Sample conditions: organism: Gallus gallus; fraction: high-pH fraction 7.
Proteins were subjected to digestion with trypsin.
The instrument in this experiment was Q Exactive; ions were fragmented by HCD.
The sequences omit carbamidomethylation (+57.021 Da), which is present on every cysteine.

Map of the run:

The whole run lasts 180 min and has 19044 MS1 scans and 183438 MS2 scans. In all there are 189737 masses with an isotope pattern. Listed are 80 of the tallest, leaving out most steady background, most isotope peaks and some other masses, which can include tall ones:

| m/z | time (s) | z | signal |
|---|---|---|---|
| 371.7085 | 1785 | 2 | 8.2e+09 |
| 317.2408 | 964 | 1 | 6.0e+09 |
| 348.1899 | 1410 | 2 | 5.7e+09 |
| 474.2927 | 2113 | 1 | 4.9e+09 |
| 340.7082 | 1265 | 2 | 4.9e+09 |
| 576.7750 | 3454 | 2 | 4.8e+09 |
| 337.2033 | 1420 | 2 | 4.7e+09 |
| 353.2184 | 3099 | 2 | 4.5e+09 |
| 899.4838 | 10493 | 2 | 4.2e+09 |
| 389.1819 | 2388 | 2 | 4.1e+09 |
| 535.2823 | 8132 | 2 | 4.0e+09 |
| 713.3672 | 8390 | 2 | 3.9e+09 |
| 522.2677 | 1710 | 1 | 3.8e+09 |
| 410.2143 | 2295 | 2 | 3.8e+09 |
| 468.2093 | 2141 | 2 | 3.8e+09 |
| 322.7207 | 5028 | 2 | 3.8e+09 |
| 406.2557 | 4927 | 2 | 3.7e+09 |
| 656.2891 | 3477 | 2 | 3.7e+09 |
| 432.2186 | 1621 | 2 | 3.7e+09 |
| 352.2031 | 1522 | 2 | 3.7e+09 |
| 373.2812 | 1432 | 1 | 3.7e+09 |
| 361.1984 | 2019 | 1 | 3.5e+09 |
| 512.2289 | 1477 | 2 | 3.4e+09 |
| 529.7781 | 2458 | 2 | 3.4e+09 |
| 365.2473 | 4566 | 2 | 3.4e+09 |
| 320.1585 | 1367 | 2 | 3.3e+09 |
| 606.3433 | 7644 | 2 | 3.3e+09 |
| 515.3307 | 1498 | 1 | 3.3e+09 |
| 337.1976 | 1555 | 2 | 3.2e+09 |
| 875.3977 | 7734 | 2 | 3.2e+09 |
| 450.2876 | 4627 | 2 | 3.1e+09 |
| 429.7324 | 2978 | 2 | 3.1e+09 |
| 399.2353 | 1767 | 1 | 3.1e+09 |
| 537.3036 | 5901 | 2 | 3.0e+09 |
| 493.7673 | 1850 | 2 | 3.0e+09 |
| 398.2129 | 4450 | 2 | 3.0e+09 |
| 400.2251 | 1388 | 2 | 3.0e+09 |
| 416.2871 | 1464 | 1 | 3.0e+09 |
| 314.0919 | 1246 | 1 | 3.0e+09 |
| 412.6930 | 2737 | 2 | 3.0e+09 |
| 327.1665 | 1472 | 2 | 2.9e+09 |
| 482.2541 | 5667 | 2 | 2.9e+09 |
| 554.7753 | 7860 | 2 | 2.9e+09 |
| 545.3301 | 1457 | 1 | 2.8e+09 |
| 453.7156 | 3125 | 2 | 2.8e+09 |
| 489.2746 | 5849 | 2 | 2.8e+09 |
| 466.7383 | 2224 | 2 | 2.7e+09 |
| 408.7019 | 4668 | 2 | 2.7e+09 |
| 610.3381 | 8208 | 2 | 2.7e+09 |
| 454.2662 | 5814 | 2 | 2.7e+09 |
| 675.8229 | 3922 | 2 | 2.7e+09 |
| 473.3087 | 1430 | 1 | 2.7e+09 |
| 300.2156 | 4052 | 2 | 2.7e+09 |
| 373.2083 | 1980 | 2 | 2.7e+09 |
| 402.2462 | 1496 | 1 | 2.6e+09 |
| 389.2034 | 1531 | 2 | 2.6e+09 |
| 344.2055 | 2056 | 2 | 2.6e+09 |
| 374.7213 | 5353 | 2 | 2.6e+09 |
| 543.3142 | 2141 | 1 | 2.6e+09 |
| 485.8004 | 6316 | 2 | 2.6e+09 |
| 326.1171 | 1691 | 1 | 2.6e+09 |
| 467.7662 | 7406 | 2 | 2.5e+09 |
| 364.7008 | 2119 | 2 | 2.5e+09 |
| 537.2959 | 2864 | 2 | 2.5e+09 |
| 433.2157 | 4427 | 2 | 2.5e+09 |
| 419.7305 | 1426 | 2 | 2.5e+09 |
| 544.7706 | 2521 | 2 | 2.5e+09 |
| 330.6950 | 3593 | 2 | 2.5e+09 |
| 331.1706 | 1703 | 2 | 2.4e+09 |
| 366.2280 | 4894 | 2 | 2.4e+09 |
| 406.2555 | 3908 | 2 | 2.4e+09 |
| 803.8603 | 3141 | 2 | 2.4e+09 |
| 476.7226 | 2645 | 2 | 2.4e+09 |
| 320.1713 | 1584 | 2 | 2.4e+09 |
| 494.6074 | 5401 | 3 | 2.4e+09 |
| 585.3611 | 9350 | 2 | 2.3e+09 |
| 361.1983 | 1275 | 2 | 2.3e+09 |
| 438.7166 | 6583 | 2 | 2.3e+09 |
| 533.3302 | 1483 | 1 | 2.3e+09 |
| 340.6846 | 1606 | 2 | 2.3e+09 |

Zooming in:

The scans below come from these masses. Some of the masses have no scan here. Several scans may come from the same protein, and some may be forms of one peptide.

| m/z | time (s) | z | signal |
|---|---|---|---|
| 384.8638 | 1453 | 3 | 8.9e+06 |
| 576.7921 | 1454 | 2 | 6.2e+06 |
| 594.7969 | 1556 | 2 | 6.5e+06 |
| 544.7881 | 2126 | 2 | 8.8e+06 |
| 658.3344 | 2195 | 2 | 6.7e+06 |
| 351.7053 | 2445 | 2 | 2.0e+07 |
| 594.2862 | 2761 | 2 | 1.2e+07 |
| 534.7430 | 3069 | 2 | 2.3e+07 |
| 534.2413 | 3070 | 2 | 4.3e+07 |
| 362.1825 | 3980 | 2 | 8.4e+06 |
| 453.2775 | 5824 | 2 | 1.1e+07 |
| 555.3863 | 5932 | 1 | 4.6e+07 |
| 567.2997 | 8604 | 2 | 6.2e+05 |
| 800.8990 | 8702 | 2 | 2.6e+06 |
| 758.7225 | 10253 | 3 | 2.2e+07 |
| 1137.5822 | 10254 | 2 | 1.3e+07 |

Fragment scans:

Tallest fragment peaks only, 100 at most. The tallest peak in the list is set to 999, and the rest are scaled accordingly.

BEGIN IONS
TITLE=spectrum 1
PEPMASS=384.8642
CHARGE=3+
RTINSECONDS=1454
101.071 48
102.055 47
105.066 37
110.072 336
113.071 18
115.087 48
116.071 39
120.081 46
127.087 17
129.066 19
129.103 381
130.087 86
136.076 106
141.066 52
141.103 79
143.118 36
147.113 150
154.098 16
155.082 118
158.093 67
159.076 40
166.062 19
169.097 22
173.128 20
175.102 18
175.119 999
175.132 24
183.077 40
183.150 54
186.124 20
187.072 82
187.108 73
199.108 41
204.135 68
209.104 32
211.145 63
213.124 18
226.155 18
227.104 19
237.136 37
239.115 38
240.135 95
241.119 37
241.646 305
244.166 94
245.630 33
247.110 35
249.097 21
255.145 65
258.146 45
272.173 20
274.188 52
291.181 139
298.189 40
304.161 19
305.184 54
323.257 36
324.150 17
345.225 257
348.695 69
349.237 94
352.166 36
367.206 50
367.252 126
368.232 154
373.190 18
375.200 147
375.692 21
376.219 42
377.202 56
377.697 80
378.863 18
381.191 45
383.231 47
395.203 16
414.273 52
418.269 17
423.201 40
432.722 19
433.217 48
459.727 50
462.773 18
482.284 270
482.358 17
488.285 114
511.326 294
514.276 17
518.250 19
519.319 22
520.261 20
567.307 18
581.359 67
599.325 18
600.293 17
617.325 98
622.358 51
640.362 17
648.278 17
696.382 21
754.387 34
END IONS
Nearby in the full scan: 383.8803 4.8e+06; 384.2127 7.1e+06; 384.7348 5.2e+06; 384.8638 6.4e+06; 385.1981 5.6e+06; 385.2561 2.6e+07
Fragment annotation: y1 +R 175.119; y2 +E 304.161; y3 +A 375.200; y4 +L 488.285; y5 +E 617.325; y6 +H 754.387; y6 2+ 377.697; y1-NH3 158.093; y7-H2O 2+ 432.722; y7-NH3 2+ 433.217; b2-NH3 183.077; b4-H2O 381.191; b5-H2O 518.250; b6-NH3 648.278; b6-H2O 2+ 324.150; a1 101.071; precursor-H2O 3+ 378.863; imm E 102.055; imm H 110.072
Candidates, best first: {"QAAQHELAER": "99%"}
Protein: G protein-coupled receptor kinase interacting ArfGAP 1 (GIT1, A0A8V1ANE2)

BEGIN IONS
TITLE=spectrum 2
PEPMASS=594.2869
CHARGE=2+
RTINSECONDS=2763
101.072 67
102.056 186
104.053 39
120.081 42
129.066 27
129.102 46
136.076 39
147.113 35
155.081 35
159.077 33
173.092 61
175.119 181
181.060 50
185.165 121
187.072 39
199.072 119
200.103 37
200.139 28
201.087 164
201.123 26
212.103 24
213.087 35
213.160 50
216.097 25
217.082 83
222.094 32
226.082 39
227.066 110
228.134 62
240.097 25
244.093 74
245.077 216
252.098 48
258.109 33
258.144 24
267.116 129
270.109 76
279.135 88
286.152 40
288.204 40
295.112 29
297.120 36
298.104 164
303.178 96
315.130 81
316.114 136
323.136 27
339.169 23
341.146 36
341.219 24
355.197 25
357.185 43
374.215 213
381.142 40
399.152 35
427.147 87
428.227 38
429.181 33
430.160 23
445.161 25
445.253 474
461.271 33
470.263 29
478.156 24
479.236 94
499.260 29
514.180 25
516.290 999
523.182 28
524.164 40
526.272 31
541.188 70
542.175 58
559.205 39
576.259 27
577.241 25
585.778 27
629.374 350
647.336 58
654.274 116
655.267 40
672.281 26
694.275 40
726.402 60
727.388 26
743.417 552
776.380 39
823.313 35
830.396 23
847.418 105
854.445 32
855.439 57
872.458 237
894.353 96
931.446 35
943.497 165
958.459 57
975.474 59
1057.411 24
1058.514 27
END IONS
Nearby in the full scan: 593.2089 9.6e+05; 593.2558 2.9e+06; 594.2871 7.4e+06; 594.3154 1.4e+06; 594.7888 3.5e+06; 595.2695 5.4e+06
Fragment annotation: y1 +R 175.119; y2 +Q 303.178; y3 +A 374.215; y4 +A 445.253; y5 +A 516.290; y6 +L 629.374; y7 +N 743.417; y8 +E 872.458; y9 +A 943.497; y10 +D 1058.514; b2 +ED 245.077; b3 +A 316.114; b4 +E 445.161; b5 +N 559.205; b6 +L 672.281; y2-NH3 286.152; y3-NH3 357.185; y4-NH3 428.227; y5-NH3 499.260; y8-H2O 854.445; y8-NH3 855.439; b2-H2O 227.066; b3-H2O 298.104; b4-H2O 427.147; b5-H2O 541.188; b5-NH3 542.175; b6-H2O 654.274; a1 102.056; a2 217.082; precursor-NH3 2+ 585.778; int(DA-CO) 159.077; int(AE-CO) 173.092; int(DA) 187.072; int(AQ) 200.103; int(NL-CO) 200.139; int(AE) 201.087; int(EN-CO) 216.097; int(EN-H2O) 226.082; int(NL) 228.134; int(EN) 244.093; int(AEN-H2O) 297.120; int(AEN) 315.130; int(DAEN) 430.160; imm Q 101.072
Candidates, best first: {"EDAENLAAAQR": "99%"}
Protein: Brefeldin A-inhibited guanine nucleotide-exchange protein 1 (ARFGEF1, Q9Y6D6, Homo sapiens)
Likely also present: IVQAEGEATAAK [z=2] - y1 147.113; b2 213.160; b3 341.219; y5 461.271; y7 647.336; y8 776.380; y9 847.418; y10 975.474

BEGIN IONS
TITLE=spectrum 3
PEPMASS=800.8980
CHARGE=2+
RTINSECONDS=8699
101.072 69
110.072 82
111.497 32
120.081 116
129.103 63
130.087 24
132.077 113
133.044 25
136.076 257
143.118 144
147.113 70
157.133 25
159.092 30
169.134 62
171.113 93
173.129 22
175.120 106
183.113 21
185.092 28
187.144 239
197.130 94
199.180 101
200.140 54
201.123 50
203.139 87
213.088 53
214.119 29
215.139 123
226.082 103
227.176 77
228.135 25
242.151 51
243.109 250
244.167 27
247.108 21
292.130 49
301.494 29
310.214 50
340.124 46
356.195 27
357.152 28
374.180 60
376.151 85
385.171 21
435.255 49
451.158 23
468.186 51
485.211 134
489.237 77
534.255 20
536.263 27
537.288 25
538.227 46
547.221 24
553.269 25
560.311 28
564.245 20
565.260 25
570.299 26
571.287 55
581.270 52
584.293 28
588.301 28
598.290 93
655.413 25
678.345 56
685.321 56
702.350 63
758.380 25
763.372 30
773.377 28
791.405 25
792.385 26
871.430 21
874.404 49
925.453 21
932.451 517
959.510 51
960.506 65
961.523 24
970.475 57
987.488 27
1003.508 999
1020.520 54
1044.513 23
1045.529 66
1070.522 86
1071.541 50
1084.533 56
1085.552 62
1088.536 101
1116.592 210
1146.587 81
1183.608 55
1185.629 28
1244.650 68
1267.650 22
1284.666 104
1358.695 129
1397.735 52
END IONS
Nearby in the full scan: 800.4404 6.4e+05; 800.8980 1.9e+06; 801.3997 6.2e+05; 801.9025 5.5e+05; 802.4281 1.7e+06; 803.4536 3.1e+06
Fragment annotation: y1 +R 175.120; y4 +CVM 565.260; y5 +L 678.345; y8 +PEV 1003.508; y9 +L 1116.592; y10 +Q 1244.650; y11 +N 1358.695; b2 +NQ 243.109; b3 +N 357.152; b4 +Q 485.211; b5 +L 598.290; b2-NH3 226.082; b3-NH3 340.124; b4-NH3 468.186; b5-NH3 581.270; a5 570.299; precursor-NH3 2+ 792.385; int(NQL) 356.195; imm Q 101.072; imm C(cam) 133.044
Candidates, best first: {"NQNQLPEVLCVMR": "99%"}
Protein: A-kinase anchoring protein 11 (AKAP11, A0A8V0XFZ9)

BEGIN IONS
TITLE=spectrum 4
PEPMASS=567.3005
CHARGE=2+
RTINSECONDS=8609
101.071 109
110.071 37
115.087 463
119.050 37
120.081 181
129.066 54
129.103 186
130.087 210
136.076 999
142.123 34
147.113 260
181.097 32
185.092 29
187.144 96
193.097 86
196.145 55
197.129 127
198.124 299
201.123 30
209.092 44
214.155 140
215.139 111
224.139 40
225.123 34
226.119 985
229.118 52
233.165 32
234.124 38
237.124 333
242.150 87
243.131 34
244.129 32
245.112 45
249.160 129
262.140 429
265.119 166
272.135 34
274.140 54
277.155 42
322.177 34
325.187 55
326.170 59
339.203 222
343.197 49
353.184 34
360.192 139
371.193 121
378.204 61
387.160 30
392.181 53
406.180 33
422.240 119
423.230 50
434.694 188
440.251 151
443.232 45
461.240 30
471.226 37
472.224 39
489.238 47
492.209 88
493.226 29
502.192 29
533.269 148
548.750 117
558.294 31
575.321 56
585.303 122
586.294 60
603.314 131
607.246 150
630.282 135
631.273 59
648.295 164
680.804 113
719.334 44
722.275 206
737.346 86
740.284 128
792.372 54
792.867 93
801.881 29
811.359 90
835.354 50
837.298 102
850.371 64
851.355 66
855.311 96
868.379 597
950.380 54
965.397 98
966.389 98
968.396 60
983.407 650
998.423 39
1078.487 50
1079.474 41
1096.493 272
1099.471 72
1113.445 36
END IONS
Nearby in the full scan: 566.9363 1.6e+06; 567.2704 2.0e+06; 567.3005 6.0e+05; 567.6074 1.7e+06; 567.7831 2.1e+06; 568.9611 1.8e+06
Fragment annotation: no ion series assigned
Candidates, best first: no peptide assigned

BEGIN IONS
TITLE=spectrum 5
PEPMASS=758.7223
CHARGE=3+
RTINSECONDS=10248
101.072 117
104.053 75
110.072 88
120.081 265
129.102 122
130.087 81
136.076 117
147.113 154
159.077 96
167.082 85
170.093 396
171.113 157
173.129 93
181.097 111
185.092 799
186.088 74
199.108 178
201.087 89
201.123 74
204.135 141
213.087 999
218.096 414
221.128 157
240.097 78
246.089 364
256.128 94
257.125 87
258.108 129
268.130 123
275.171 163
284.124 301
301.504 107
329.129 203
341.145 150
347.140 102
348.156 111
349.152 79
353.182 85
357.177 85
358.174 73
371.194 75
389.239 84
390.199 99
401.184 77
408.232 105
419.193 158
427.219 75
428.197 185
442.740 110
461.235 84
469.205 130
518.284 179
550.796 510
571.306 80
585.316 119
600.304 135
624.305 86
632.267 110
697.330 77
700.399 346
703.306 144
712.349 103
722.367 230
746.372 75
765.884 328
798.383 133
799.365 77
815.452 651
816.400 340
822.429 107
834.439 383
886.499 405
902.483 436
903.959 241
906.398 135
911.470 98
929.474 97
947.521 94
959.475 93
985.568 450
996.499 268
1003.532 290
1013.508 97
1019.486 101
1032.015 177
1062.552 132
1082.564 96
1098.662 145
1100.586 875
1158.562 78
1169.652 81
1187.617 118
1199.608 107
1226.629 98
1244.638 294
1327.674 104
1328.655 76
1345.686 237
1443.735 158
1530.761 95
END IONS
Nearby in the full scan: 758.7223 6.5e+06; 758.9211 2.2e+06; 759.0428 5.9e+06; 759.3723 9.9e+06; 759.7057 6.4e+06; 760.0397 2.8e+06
Fragment annotation: y1 +K 147.113; y3 +LE 389.239; y4 +E 518.284; y7 +PTV 815.452; y7 2+ 408.232; y8 +S 902.483; y9 +T 1003.532; y10 +P 1100.586; y10 2+ 550.796; y11 +S 1187.617; y12 +G 1244.638; y13 +T 1345.686; b2 +NM 246.089; b3 +T 347.140; b6 +VEQ 703.306; b7 +L 816.400; b8 +L 929.474; y1-H2O 129.102; y1-NH3 130.087; y8-H2O 2+ 442.740; y10-H2O 1082.564; y12-H2O 1226.629; y13-H2O 1327.674; y13-NH3 1328.655; b3-H2O 329.129; b4-H2O 428.197; b7-H2O 798.383; b7-NH3 799.365; b8-H2O 911.470; b9-NH3 1013.508; a2 218.096; int(EQL-H2O) 353.182; int(VEQ) 357.177; int(EQL) 371.194; int(PTVE) 427.219; imm Q 101.072; imm M 104.053
Candidates, best first: {"NMTVEQLLTGSPTSPTVELEK": "99%"}
Protein: (E3-independent) E2 ubiquitin-conjugating enzyme (UBE2O, A0A8V1ACU3)

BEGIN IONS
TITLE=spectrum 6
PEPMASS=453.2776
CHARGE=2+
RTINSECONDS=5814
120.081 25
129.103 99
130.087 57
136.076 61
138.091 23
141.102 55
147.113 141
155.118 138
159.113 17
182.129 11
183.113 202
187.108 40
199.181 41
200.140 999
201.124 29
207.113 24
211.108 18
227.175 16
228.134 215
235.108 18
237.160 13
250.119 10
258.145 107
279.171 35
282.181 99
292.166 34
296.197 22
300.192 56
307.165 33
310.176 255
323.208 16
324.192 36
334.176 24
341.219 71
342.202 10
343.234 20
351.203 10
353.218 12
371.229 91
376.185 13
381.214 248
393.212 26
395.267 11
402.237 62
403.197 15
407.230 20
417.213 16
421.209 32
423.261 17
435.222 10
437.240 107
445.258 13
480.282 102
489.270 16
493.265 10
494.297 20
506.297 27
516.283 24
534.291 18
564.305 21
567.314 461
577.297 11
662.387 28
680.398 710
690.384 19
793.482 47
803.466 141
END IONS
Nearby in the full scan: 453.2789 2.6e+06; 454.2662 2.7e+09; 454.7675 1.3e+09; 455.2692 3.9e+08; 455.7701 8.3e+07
Fragment annotation: no ion series assigned
Candidates, best first: no reliable match

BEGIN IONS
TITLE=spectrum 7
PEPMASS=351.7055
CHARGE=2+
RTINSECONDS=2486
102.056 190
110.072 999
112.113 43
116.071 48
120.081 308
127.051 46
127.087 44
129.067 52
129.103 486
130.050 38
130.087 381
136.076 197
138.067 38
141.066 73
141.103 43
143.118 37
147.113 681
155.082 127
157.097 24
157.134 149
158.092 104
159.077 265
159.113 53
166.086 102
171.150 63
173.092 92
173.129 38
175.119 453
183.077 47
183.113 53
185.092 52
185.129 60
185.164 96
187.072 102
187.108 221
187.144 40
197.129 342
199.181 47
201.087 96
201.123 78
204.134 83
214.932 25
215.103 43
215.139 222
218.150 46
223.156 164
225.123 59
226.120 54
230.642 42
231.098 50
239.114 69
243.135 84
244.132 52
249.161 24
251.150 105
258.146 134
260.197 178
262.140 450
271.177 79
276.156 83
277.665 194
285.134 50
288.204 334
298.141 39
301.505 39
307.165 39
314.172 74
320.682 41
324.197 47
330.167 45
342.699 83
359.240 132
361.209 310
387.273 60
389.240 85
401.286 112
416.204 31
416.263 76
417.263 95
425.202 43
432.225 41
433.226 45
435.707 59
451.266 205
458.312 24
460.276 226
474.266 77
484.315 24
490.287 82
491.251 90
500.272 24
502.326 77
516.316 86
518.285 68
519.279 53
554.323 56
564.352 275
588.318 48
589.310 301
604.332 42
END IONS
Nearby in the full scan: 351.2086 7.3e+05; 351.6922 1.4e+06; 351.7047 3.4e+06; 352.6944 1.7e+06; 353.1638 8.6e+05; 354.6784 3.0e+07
Fragment annotation: no ion series assigned
Candidates, best first: unassigned

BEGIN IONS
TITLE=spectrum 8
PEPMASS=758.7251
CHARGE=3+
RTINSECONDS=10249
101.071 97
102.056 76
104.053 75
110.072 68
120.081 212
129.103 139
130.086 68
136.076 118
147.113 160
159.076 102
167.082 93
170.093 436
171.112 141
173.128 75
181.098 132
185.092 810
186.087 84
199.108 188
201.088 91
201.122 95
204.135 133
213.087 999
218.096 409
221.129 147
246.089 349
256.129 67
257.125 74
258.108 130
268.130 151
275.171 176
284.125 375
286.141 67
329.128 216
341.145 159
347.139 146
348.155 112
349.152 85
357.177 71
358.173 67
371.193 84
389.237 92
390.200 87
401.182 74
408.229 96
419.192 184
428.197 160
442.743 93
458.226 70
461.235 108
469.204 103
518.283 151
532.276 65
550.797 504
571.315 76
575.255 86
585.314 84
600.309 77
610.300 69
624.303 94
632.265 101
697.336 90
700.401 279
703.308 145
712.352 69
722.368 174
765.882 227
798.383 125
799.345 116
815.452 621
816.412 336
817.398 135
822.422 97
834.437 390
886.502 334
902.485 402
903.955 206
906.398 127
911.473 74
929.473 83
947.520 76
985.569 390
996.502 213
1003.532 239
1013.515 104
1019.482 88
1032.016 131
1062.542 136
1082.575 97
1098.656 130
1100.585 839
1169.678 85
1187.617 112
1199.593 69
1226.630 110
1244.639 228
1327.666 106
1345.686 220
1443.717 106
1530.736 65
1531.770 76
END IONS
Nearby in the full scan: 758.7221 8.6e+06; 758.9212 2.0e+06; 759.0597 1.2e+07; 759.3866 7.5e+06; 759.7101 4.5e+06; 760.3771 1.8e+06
Same precursor as scan 5 and at about the same time. Recurring here: that scan's y7 2+, y8, y9, y10, y10 2+, y11, y12 and y13.
Fragment annotation: y1 +K 147.113; y3 +LE 389.237; y4 +E 518.283; y7 +PTV 815.452; y7 2+ 408.229; y8 +S 902.485; y9 +T 1003.532; y10 +P 1100.585; y10 2+ 550.797; y11 +S 1187.617; y12 +G 1244.639; y13 +T 1345.686; b2 +NM 246.089; b3 +T 347.139; b5 +VE 575.255; b6 +Q 703.308; b8 +LL 929.473; y1-H2O 129.103; y1-NH3 130.086; y8-H2O 2+ 442.743; y10-H2O 1082.575; y12-H2O 1226.630; y13-H2O 1327.666; b3-H2O 329.128; b4-H2O 428.197; b7-H2O 798.383; b8-H2O 911.473; a2 218.096; int(SPT-H2O) 268.130; int(SPT) 286.141; int(VEQ) 357.177; int(EQL) 371.193; int(TVEQ) 458.226; imm Q 101.071; imm E 102.056; imm M 104.053
Candidates, best first: {"NMTVEQLLTGSPTSPTVELEK": "99%"}
Protein: (E3-independent) E2 ubiquitin-conjugating enzyme (UBE2O, A0A8V1ACU3)

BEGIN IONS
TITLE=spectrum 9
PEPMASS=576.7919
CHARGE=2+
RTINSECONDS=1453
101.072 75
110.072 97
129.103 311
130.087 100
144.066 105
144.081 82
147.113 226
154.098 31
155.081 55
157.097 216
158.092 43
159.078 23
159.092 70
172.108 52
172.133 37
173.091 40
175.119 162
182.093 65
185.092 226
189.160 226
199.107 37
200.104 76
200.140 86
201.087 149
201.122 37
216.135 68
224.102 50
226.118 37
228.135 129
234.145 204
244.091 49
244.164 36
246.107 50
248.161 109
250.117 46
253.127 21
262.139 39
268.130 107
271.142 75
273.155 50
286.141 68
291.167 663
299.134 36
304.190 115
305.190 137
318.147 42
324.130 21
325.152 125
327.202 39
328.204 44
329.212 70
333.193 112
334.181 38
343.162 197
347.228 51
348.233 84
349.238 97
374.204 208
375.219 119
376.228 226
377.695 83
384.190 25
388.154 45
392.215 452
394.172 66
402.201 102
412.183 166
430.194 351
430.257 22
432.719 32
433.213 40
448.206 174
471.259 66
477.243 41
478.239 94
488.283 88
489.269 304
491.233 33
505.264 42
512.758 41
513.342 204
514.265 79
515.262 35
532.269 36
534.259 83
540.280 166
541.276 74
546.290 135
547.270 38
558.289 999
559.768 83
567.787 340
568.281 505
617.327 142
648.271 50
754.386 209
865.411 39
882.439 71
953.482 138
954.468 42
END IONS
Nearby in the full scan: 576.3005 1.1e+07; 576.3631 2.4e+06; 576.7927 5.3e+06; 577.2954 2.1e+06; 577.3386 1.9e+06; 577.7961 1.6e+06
Same neutral mass as scan 1, in a different charge state and at about the same time. Recurring here: scan 1's y1, y4, y5, y6 and y6 2+.
Fragment annotation: y1 +R 175.119; y4 +LAE 488.283; y5 +E 617.327; y6 +H 754.386; y6 2+ 377.695; y7 +Q 882.439; y8 +A 953.482; y8 2+ 477.243; y9 2+ +A 512.758; b2 +QA 200.104; b3 +A 271.142; y1-NH3 158.092; y4-NH3 471.259; y7-NH3 865.411; y7-H2O 2+ 432.719; y7-NH3 2+ 433.213; b2-H2O 182.093; b3-H2O 253.127; b6-NH3 648.271; a1 101.072; a2 172.108; precursor-H2O 2+ 567.787; precursor-NH3 2+ 568.281; imm H 110.072
Candidates, best first: {"QAAQHELAER": "99%"}
Protein: G protein-coupled receptor kinase interacting ArfGAP 1 (GIT1, A0A8V1ANE2)

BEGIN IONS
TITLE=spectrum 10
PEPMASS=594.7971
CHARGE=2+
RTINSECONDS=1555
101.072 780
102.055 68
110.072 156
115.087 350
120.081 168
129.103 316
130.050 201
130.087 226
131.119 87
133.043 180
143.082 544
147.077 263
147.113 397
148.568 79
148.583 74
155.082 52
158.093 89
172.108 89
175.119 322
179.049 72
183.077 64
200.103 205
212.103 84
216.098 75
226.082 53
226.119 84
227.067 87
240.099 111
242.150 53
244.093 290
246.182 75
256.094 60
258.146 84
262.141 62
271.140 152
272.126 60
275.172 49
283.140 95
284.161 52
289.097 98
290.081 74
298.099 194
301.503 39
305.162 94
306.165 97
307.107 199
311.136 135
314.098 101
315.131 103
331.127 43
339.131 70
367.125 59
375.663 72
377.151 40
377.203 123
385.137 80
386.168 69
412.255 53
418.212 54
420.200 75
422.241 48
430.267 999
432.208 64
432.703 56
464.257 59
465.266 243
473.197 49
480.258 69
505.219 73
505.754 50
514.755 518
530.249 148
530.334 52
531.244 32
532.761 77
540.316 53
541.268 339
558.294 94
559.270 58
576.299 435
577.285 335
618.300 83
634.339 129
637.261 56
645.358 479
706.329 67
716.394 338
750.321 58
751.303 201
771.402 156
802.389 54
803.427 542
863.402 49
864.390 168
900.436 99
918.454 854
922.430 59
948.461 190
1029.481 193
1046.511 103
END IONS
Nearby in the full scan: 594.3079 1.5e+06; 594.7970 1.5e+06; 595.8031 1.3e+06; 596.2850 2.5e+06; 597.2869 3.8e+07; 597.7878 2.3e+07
Fragment annotation: y1 +K 147.113; y2 +V 246.182; y4 +PS 430.267; y6 +SQ 645.358; y7 +A 716.394; y8 +S 803.427; y9 +D 918.454; y10 +Q 1046.511; b2 +AA 143.082; b3 +Q 271.140; b4 +D 386.168; b5 +S 473.197; y1-H2O 129.103; y1-NH3 130.087; y4-H2O 412.255; y5-H2O 540.316; y9-H2O 900.436; y10-NH3 1029.481; y10-H2O 2+ 514.755; a2 115.087; int(PSV) 284.161; int(AQD) 315.131; int(QDS) 331.127; imm Q 101.072
Candidates, best first: {"AAQDSASQPSVK": "99%"}
Protein: (E3-independent) E2 ubiquitin-conjugating enzyme (UBE2O, A0A8V1ACU3)

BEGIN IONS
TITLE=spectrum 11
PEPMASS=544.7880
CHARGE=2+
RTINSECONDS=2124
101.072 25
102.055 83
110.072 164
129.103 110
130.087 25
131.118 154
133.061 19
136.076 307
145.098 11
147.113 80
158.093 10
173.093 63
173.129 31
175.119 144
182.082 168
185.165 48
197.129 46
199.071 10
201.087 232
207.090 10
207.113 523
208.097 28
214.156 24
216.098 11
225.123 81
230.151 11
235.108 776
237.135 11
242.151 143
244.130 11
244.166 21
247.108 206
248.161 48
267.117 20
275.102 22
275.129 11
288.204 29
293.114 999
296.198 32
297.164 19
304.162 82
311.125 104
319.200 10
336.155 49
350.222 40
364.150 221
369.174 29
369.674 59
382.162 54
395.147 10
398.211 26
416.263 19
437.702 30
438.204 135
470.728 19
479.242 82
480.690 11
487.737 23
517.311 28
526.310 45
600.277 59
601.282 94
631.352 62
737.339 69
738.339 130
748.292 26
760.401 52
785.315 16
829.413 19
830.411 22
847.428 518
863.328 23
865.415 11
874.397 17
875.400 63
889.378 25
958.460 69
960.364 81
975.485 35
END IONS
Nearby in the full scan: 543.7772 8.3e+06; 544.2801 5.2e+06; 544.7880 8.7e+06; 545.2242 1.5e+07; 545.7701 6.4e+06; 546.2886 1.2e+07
Fragment annotation: y1 +R 175.119; y2 +I 288.204; y3 +Q 416.263; y4 +T 517.311; y5 +N 631.352; y6 +E 760.401; y7 +S 847.428; y8 +Q 975.485; b2 +LQ 242.151; y1-NH3 158.093; y7-H2O 829.413; y8-NH3 958.460; y8-H2O 2+ 479.242; b2-NH3 225.123; a2 214.156; imm Q 101.072; imm E 102.055
Candidates, best first: {"LQSENTQIR": "99%"}
Protein: G protein-coupled receptor kinase interacting ArfGAP 1 (GIT1, A0A8V1ANE2)

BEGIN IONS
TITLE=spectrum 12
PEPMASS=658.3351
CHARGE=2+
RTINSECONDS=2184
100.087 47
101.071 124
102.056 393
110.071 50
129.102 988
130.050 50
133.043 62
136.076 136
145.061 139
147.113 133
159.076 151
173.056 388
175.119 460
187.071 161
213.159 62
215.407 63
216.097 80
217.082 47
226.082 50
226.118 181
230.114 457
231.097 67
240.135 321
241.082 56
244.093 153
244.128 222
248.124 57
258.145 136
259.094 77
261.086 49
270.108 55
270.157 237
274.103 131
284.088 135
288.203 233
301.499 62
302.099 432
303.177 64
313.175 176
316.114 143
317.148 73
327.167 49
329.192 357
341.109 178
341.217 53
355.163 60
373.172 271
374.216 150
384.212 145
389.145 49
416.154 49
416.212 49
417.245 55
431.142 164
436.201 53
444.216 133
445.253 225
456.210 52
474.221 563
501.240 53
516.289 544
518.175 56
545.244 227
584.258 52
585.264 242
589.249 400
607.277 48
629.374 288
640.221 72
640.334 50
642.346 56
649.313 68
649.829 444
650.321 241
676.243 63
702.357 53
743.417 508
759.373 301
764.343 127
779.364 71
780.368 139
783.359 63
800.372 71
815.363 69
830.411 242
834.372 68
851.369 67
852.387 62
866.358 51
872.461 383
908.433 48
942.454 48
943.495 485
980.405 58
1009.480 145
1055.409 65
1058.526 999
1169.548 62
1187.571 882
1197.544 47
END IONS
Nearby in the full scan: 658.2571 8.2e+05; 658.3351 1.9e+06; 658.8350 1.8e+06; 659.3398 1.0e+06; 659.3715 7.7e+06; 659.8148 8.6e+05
Relative to scan 2, the neutral mass is about 128.10 Da heavier. The peaks in common include scan 2's y3, y4, y5, y6, y7, y8, y9 and y10. Shifted by that mass: that scan's b2 to 373.172 (b3 here), b6 to 800.372 (b7 here).
Fragment annotation: y1 +R 175.119; y2 +Q 303.177; y3 +A 374.216; y4 +A 445.253; y5 +A 516.289; y6 +L 629.374; y7 +N 743.417; y8 +E 872.461; y9 +A 943.495; y10 +D 1058.526; y11 +E 1187.571; b2 +KE 258.145; b3 +D 373.172; b7 800.372; b9 +AA 942.454; y11-H2O 1169.548; b2-H2O 240.135; b3-H2O 355.163; b7-NH3 783.359; int(EDA) 316.114; imm Q 101.071; imm E 102.056
Candidates, best first: {"KEDAENLAAAQR": "99%"}
Protein: Brefeldin A-inhibited guanine nucleotide-exchange protein 1 (ARFGEF1, Q9Y6D6, Homo sapiens)

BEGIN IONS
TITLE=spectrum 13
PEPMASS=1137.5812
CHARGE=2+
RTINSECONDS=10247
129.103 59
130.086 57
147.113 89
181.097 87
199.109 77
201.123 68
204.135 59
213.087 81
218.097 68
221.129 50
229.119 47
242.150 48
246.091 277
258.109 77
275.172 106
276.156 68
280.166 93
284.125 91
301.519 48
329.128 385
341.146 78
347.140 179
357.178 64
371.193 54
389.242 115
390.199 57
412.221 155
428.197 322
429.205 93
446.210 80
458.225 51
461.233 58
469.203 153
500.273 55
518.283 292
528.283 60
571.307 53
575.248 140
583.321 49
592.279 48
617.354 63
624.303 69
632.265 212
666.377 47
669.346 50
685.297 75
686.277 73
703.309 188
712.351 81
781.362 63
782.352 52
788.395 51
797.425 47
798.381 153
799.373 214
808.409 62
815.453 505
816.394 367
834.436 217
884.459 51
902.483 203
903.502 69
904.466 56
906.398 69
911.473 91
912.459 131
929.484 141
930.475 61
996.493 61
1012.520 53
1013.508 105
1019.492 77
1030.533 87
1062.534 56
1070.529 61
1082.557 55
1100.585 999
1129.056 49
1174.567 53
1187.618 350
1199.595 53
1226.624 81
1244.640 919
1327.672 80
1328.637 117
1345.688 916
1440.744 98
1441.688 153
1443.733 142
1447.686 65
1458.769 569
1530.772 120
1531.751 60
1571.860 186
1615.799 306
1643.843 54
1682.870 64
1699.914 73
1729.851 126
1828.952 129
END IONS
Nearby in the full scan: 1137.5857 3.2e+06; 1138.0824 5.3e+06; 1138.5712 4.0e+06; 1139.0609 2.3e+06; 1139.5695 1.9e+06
Same neutral mass as scan 5, in a different charge state and at about the same time. Shared peaks include scan 5's y3, y4, y7, y8, y10, y11, y12 and y13.
Fragment annotation: y1 +K 147.113; y2 +E 276.156; y3 +L 389.242; y4 +E 518.283; y5 +V 617.354; y7 +PT 815.453; y8 +S 902.483; y10 +PT 1100.585; y11 +S 1187.618; y12 +G 1244.640; y13 +T 1345.688; y14 +L 1458.769; y15 +L 1571.860; y16 +Q 1699.914; y17 +E 1828.952; b2 +NM 246.091; b3 +T 347.140; b4 +V 446.210; b5 +E 575.248; b6 +Q 703.309; b7 +L 816.394; b8 +L 929.484; b9 +T 1030.533; y1-H2O 129.103; y1-NH3 130.086; y4-H2O 500.273; y12-H2O 1226.624; y13-H2O 1327.672; b3-H2O 329.128; b4-H2O 428.197; b6-H2O 685.297; b6-NH3 686.277; b7-H2O 798.381; b7-NH3 799.373; b8-H2O 911.473; b8-NH3 912.459; b9-H2O 1012.520; b9-NH3 1013.508; b10-NH3 1070.529; a2 218.097; a7 788.395; int(PT-H2O) 181.097; int(PT) 199.109; int(TV) 201.123; int(VE) 229.119; int(QL) 242.150; int(EQ) 258.109; int(VEQ) 357.178; int(EQL) 371.193; int(TVEQ) 458.225; int(PTVELE) 669.346
Candidates, best first: {"NMTVEQLLTGSPTSPTVELEK": "99%"}
Protein: (E3-independent) E2 ubiquitin-conjugating enzyme (UBE2O, A0A8V1ACU3)

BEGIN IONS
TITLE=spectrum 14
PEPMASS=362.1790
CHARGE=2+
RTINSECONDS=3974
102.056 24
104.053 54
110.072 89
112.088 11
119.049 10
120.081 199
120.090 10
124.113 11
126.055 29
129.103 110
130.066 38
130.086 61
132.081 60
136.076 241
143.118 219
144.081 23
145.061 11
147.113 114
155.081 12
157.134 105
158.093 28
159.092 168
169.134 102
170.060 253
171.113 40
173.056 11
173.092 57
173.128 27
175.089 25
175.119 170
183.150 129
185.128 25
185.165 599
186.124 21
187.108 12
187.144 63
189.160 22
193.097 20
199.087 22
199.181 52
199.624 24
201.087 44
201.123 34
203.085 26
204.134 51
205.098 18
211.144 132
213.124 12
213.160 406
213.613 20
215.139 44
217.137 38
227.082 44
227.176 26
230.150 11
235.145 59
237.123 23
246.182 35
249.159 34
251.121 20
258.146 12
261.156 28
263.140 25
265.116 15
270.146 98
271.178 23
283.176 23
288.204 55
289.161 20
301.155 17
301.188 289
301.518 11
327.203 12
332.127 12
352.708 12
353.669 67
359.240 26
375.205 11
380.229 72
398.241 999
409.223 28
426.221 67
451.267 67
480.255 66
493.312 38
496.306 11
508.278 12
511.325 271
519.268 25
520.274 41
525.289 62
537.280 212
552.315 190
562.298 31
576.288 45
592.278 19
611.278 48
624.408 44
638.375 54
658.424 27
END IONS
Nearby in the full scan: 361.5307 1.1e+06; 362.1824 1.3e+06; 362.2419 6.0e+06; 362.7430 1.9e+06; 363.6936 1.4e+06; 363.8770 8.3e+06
Fragment annotation: no ion series assigned
Candidates, best first: unidentified

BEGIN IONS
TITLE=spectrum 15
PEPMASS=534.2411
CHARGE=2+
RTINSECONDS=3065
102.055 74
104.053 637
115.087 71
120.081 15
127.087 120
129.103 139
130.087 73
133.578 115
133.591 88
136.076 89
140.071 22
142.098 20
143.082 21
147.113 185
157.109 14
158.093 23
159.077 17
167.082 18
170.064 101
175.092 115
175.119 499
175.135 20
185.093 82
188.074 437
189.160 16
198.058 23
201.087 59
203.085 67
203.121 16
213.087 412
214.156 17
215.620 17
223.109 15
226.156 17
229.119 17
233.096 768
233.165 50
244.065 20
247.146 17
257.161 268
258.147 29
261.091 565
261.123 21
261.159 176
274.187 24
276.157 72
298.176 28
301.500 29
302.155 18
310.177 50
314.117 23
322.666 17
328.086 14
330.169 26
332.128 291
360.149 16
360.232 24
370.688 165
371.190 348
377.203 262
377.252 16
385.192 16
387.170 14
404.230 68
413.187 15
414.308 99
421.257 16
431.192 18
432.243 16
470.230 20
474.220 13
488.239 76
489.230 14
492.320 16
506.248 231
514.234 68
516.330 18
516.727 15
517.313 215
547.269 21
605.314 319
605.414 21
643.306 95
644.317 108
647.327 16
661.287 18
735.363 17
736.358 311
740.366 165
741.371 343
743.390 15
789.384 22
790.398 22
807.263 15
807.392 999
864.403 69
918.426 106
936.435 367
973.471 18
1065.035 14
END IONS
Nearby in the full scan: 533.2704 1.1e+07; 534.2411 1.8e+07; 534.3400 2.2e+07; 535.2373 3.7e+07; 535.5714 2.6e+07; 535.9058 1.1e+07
Fragment annotation: y1 +K 147.113; y2 +E 276.157; y3 +T 377.203; y4 +E 506.248; y5 +V 605.314; y6 +M 736.358; y7 +A 807.392; y8 +E 936.435; b2 +ME 261.091; b3 +A 332.128; y1-H2O 129.103; y1-NH3 130.087; y2-H2O 258.147; y4-H2O 488.239; y7-H2O 789.384; y8-H2O 918.426; b3-H2O 314.117; a2 233.096; int(EA) 201.087; int(AM) 203.085; int(VE) 229.119; int(AMV) 302.155; int(VET) 330.169; imm E 102.055; imm M 104.053
Candidates, best first: {"MEAMVETEK": "99%"}
Protein: (E3-independent) E2 ubiquitin-conjugating enzyme (UBE2O, A0A8V1ACU3)

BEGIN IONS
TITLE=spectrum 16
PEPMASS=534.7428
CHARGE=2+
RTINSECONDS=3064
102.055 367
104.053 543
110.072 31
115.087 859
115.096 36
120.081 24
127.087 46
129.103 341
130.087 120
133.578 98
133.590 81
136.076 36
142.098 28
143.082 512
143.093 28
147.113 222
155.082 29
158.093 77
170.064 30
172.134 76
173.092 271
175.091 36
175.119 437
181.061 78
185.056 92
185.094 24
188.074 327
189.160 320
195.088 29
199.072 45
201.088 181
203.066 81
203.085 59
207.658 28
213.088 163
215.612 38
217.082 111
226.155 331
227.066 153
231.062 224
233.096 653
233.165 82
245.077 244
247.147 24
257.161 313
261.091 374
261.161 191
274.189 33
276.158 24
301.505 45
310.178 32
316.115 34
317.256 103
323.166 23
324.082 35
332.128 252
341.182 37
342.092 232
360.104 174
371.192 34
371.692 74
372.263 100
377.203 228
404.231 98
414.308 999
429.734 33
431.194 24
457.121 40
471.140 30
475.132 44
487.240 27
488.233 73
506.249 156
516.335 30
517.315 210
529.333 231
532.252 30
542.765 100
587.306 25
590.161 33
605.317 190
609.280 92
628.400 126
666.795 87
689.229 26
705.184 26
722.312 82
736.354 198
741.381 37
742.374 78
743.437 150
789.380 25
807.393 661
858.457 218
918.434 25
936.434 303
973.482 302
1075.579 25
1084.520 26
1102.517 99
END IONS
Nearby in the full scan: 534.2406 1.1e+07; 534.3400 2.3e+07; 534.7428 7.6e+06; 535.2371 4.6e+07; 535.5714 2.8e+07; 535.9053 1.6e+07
Fragment annotation: y1 +K 147.113; y2 +E 276.158; y3 +T 377.203; y4 +E 506.249; y5 +V 605.317; y6 +M 736.354; y7 +A 807.393; y8 +E 936.434; b2 +ME 261.091; b3 +A 332.128; y1-H2O 129.103; y1-NH3 130.087; y4-H2O 488.233; y5-H2O 587.306; y7-H2O 789.380; a2 233.096; int(EAMV) 431.194; imm E 102.055; imm M 104.053
Candidates, best first: {"MEAMVETEK isolated at M+1": "99%"}
Protein: (E3-independent) E2 ubiquitin-conjugating enzyme (UBE2O, A0A8V1ACU3)

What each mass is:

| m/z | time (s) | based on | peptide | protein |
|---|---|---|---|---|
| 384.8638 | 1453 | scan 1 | QAAQHELAER | GIT1 |
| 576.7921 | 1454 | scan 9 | QAAQHELAER | GIT1 |
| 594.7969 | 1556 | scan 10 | AAQDSASQPSVK | UBE2O |
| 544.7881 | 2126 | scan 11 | LQSENTQIR | GIT1 |
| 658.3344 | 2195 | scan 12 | KEDAENLAAAQR | ARFGEF1 |
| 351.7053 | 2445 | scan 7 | unassigned | - |
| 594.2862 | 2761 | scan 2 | EDAENLAAAQR | ARFGEF1 |
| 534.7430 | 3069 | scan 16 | MEAMVETEK isolated at M+1 | UBE2O |
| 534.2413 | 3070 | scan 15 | MEAMVETEK | UBE2O |
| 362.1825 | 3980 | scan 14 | unassigned | - |
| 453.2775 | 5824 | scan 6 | unassigned | - |
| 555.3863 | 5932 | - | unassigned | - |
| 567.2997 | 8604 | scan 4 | unassigned | - |
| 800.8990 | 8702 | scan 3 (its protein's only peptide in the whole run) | NQNQLPEVLCVMR | AKAP11 (rests on one peptide) |
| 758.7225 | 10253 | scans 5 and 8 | NMTVEQLLTGSPTSPTVELEK | UBE2O |
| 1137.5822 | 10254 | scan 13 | NMTVEQLLTGSPTSPTVELEK | UBE2O |

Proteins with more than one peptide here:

- Scans 1, 9 and 11: 2 peptides of G protein-coupled receptor kinase interacting ArfGAP 1 (GIT1, A0A8V1ANE2). These scans cover residues 209-218 and 471-479 of its 767 residues.
- Scans 2 and 12: 2 peptides of Brefeldin A-inhibited guanine nucleotide-exchange protein 1 (ARFGEF1, Q9Y6D6, Homo sapiens). These scans cover residues 1643-1654 of its 1849 residues.
- Scans 5, 8, 10, 13, 15 and 16: 3 peptides of (E3-independent) E2 ubiquitin-conjugating enzyme (UBE2O, A0A8V1ACU3). These scans cover residues 799-819, 852-860 and 1200-1211 of its 1270 residues.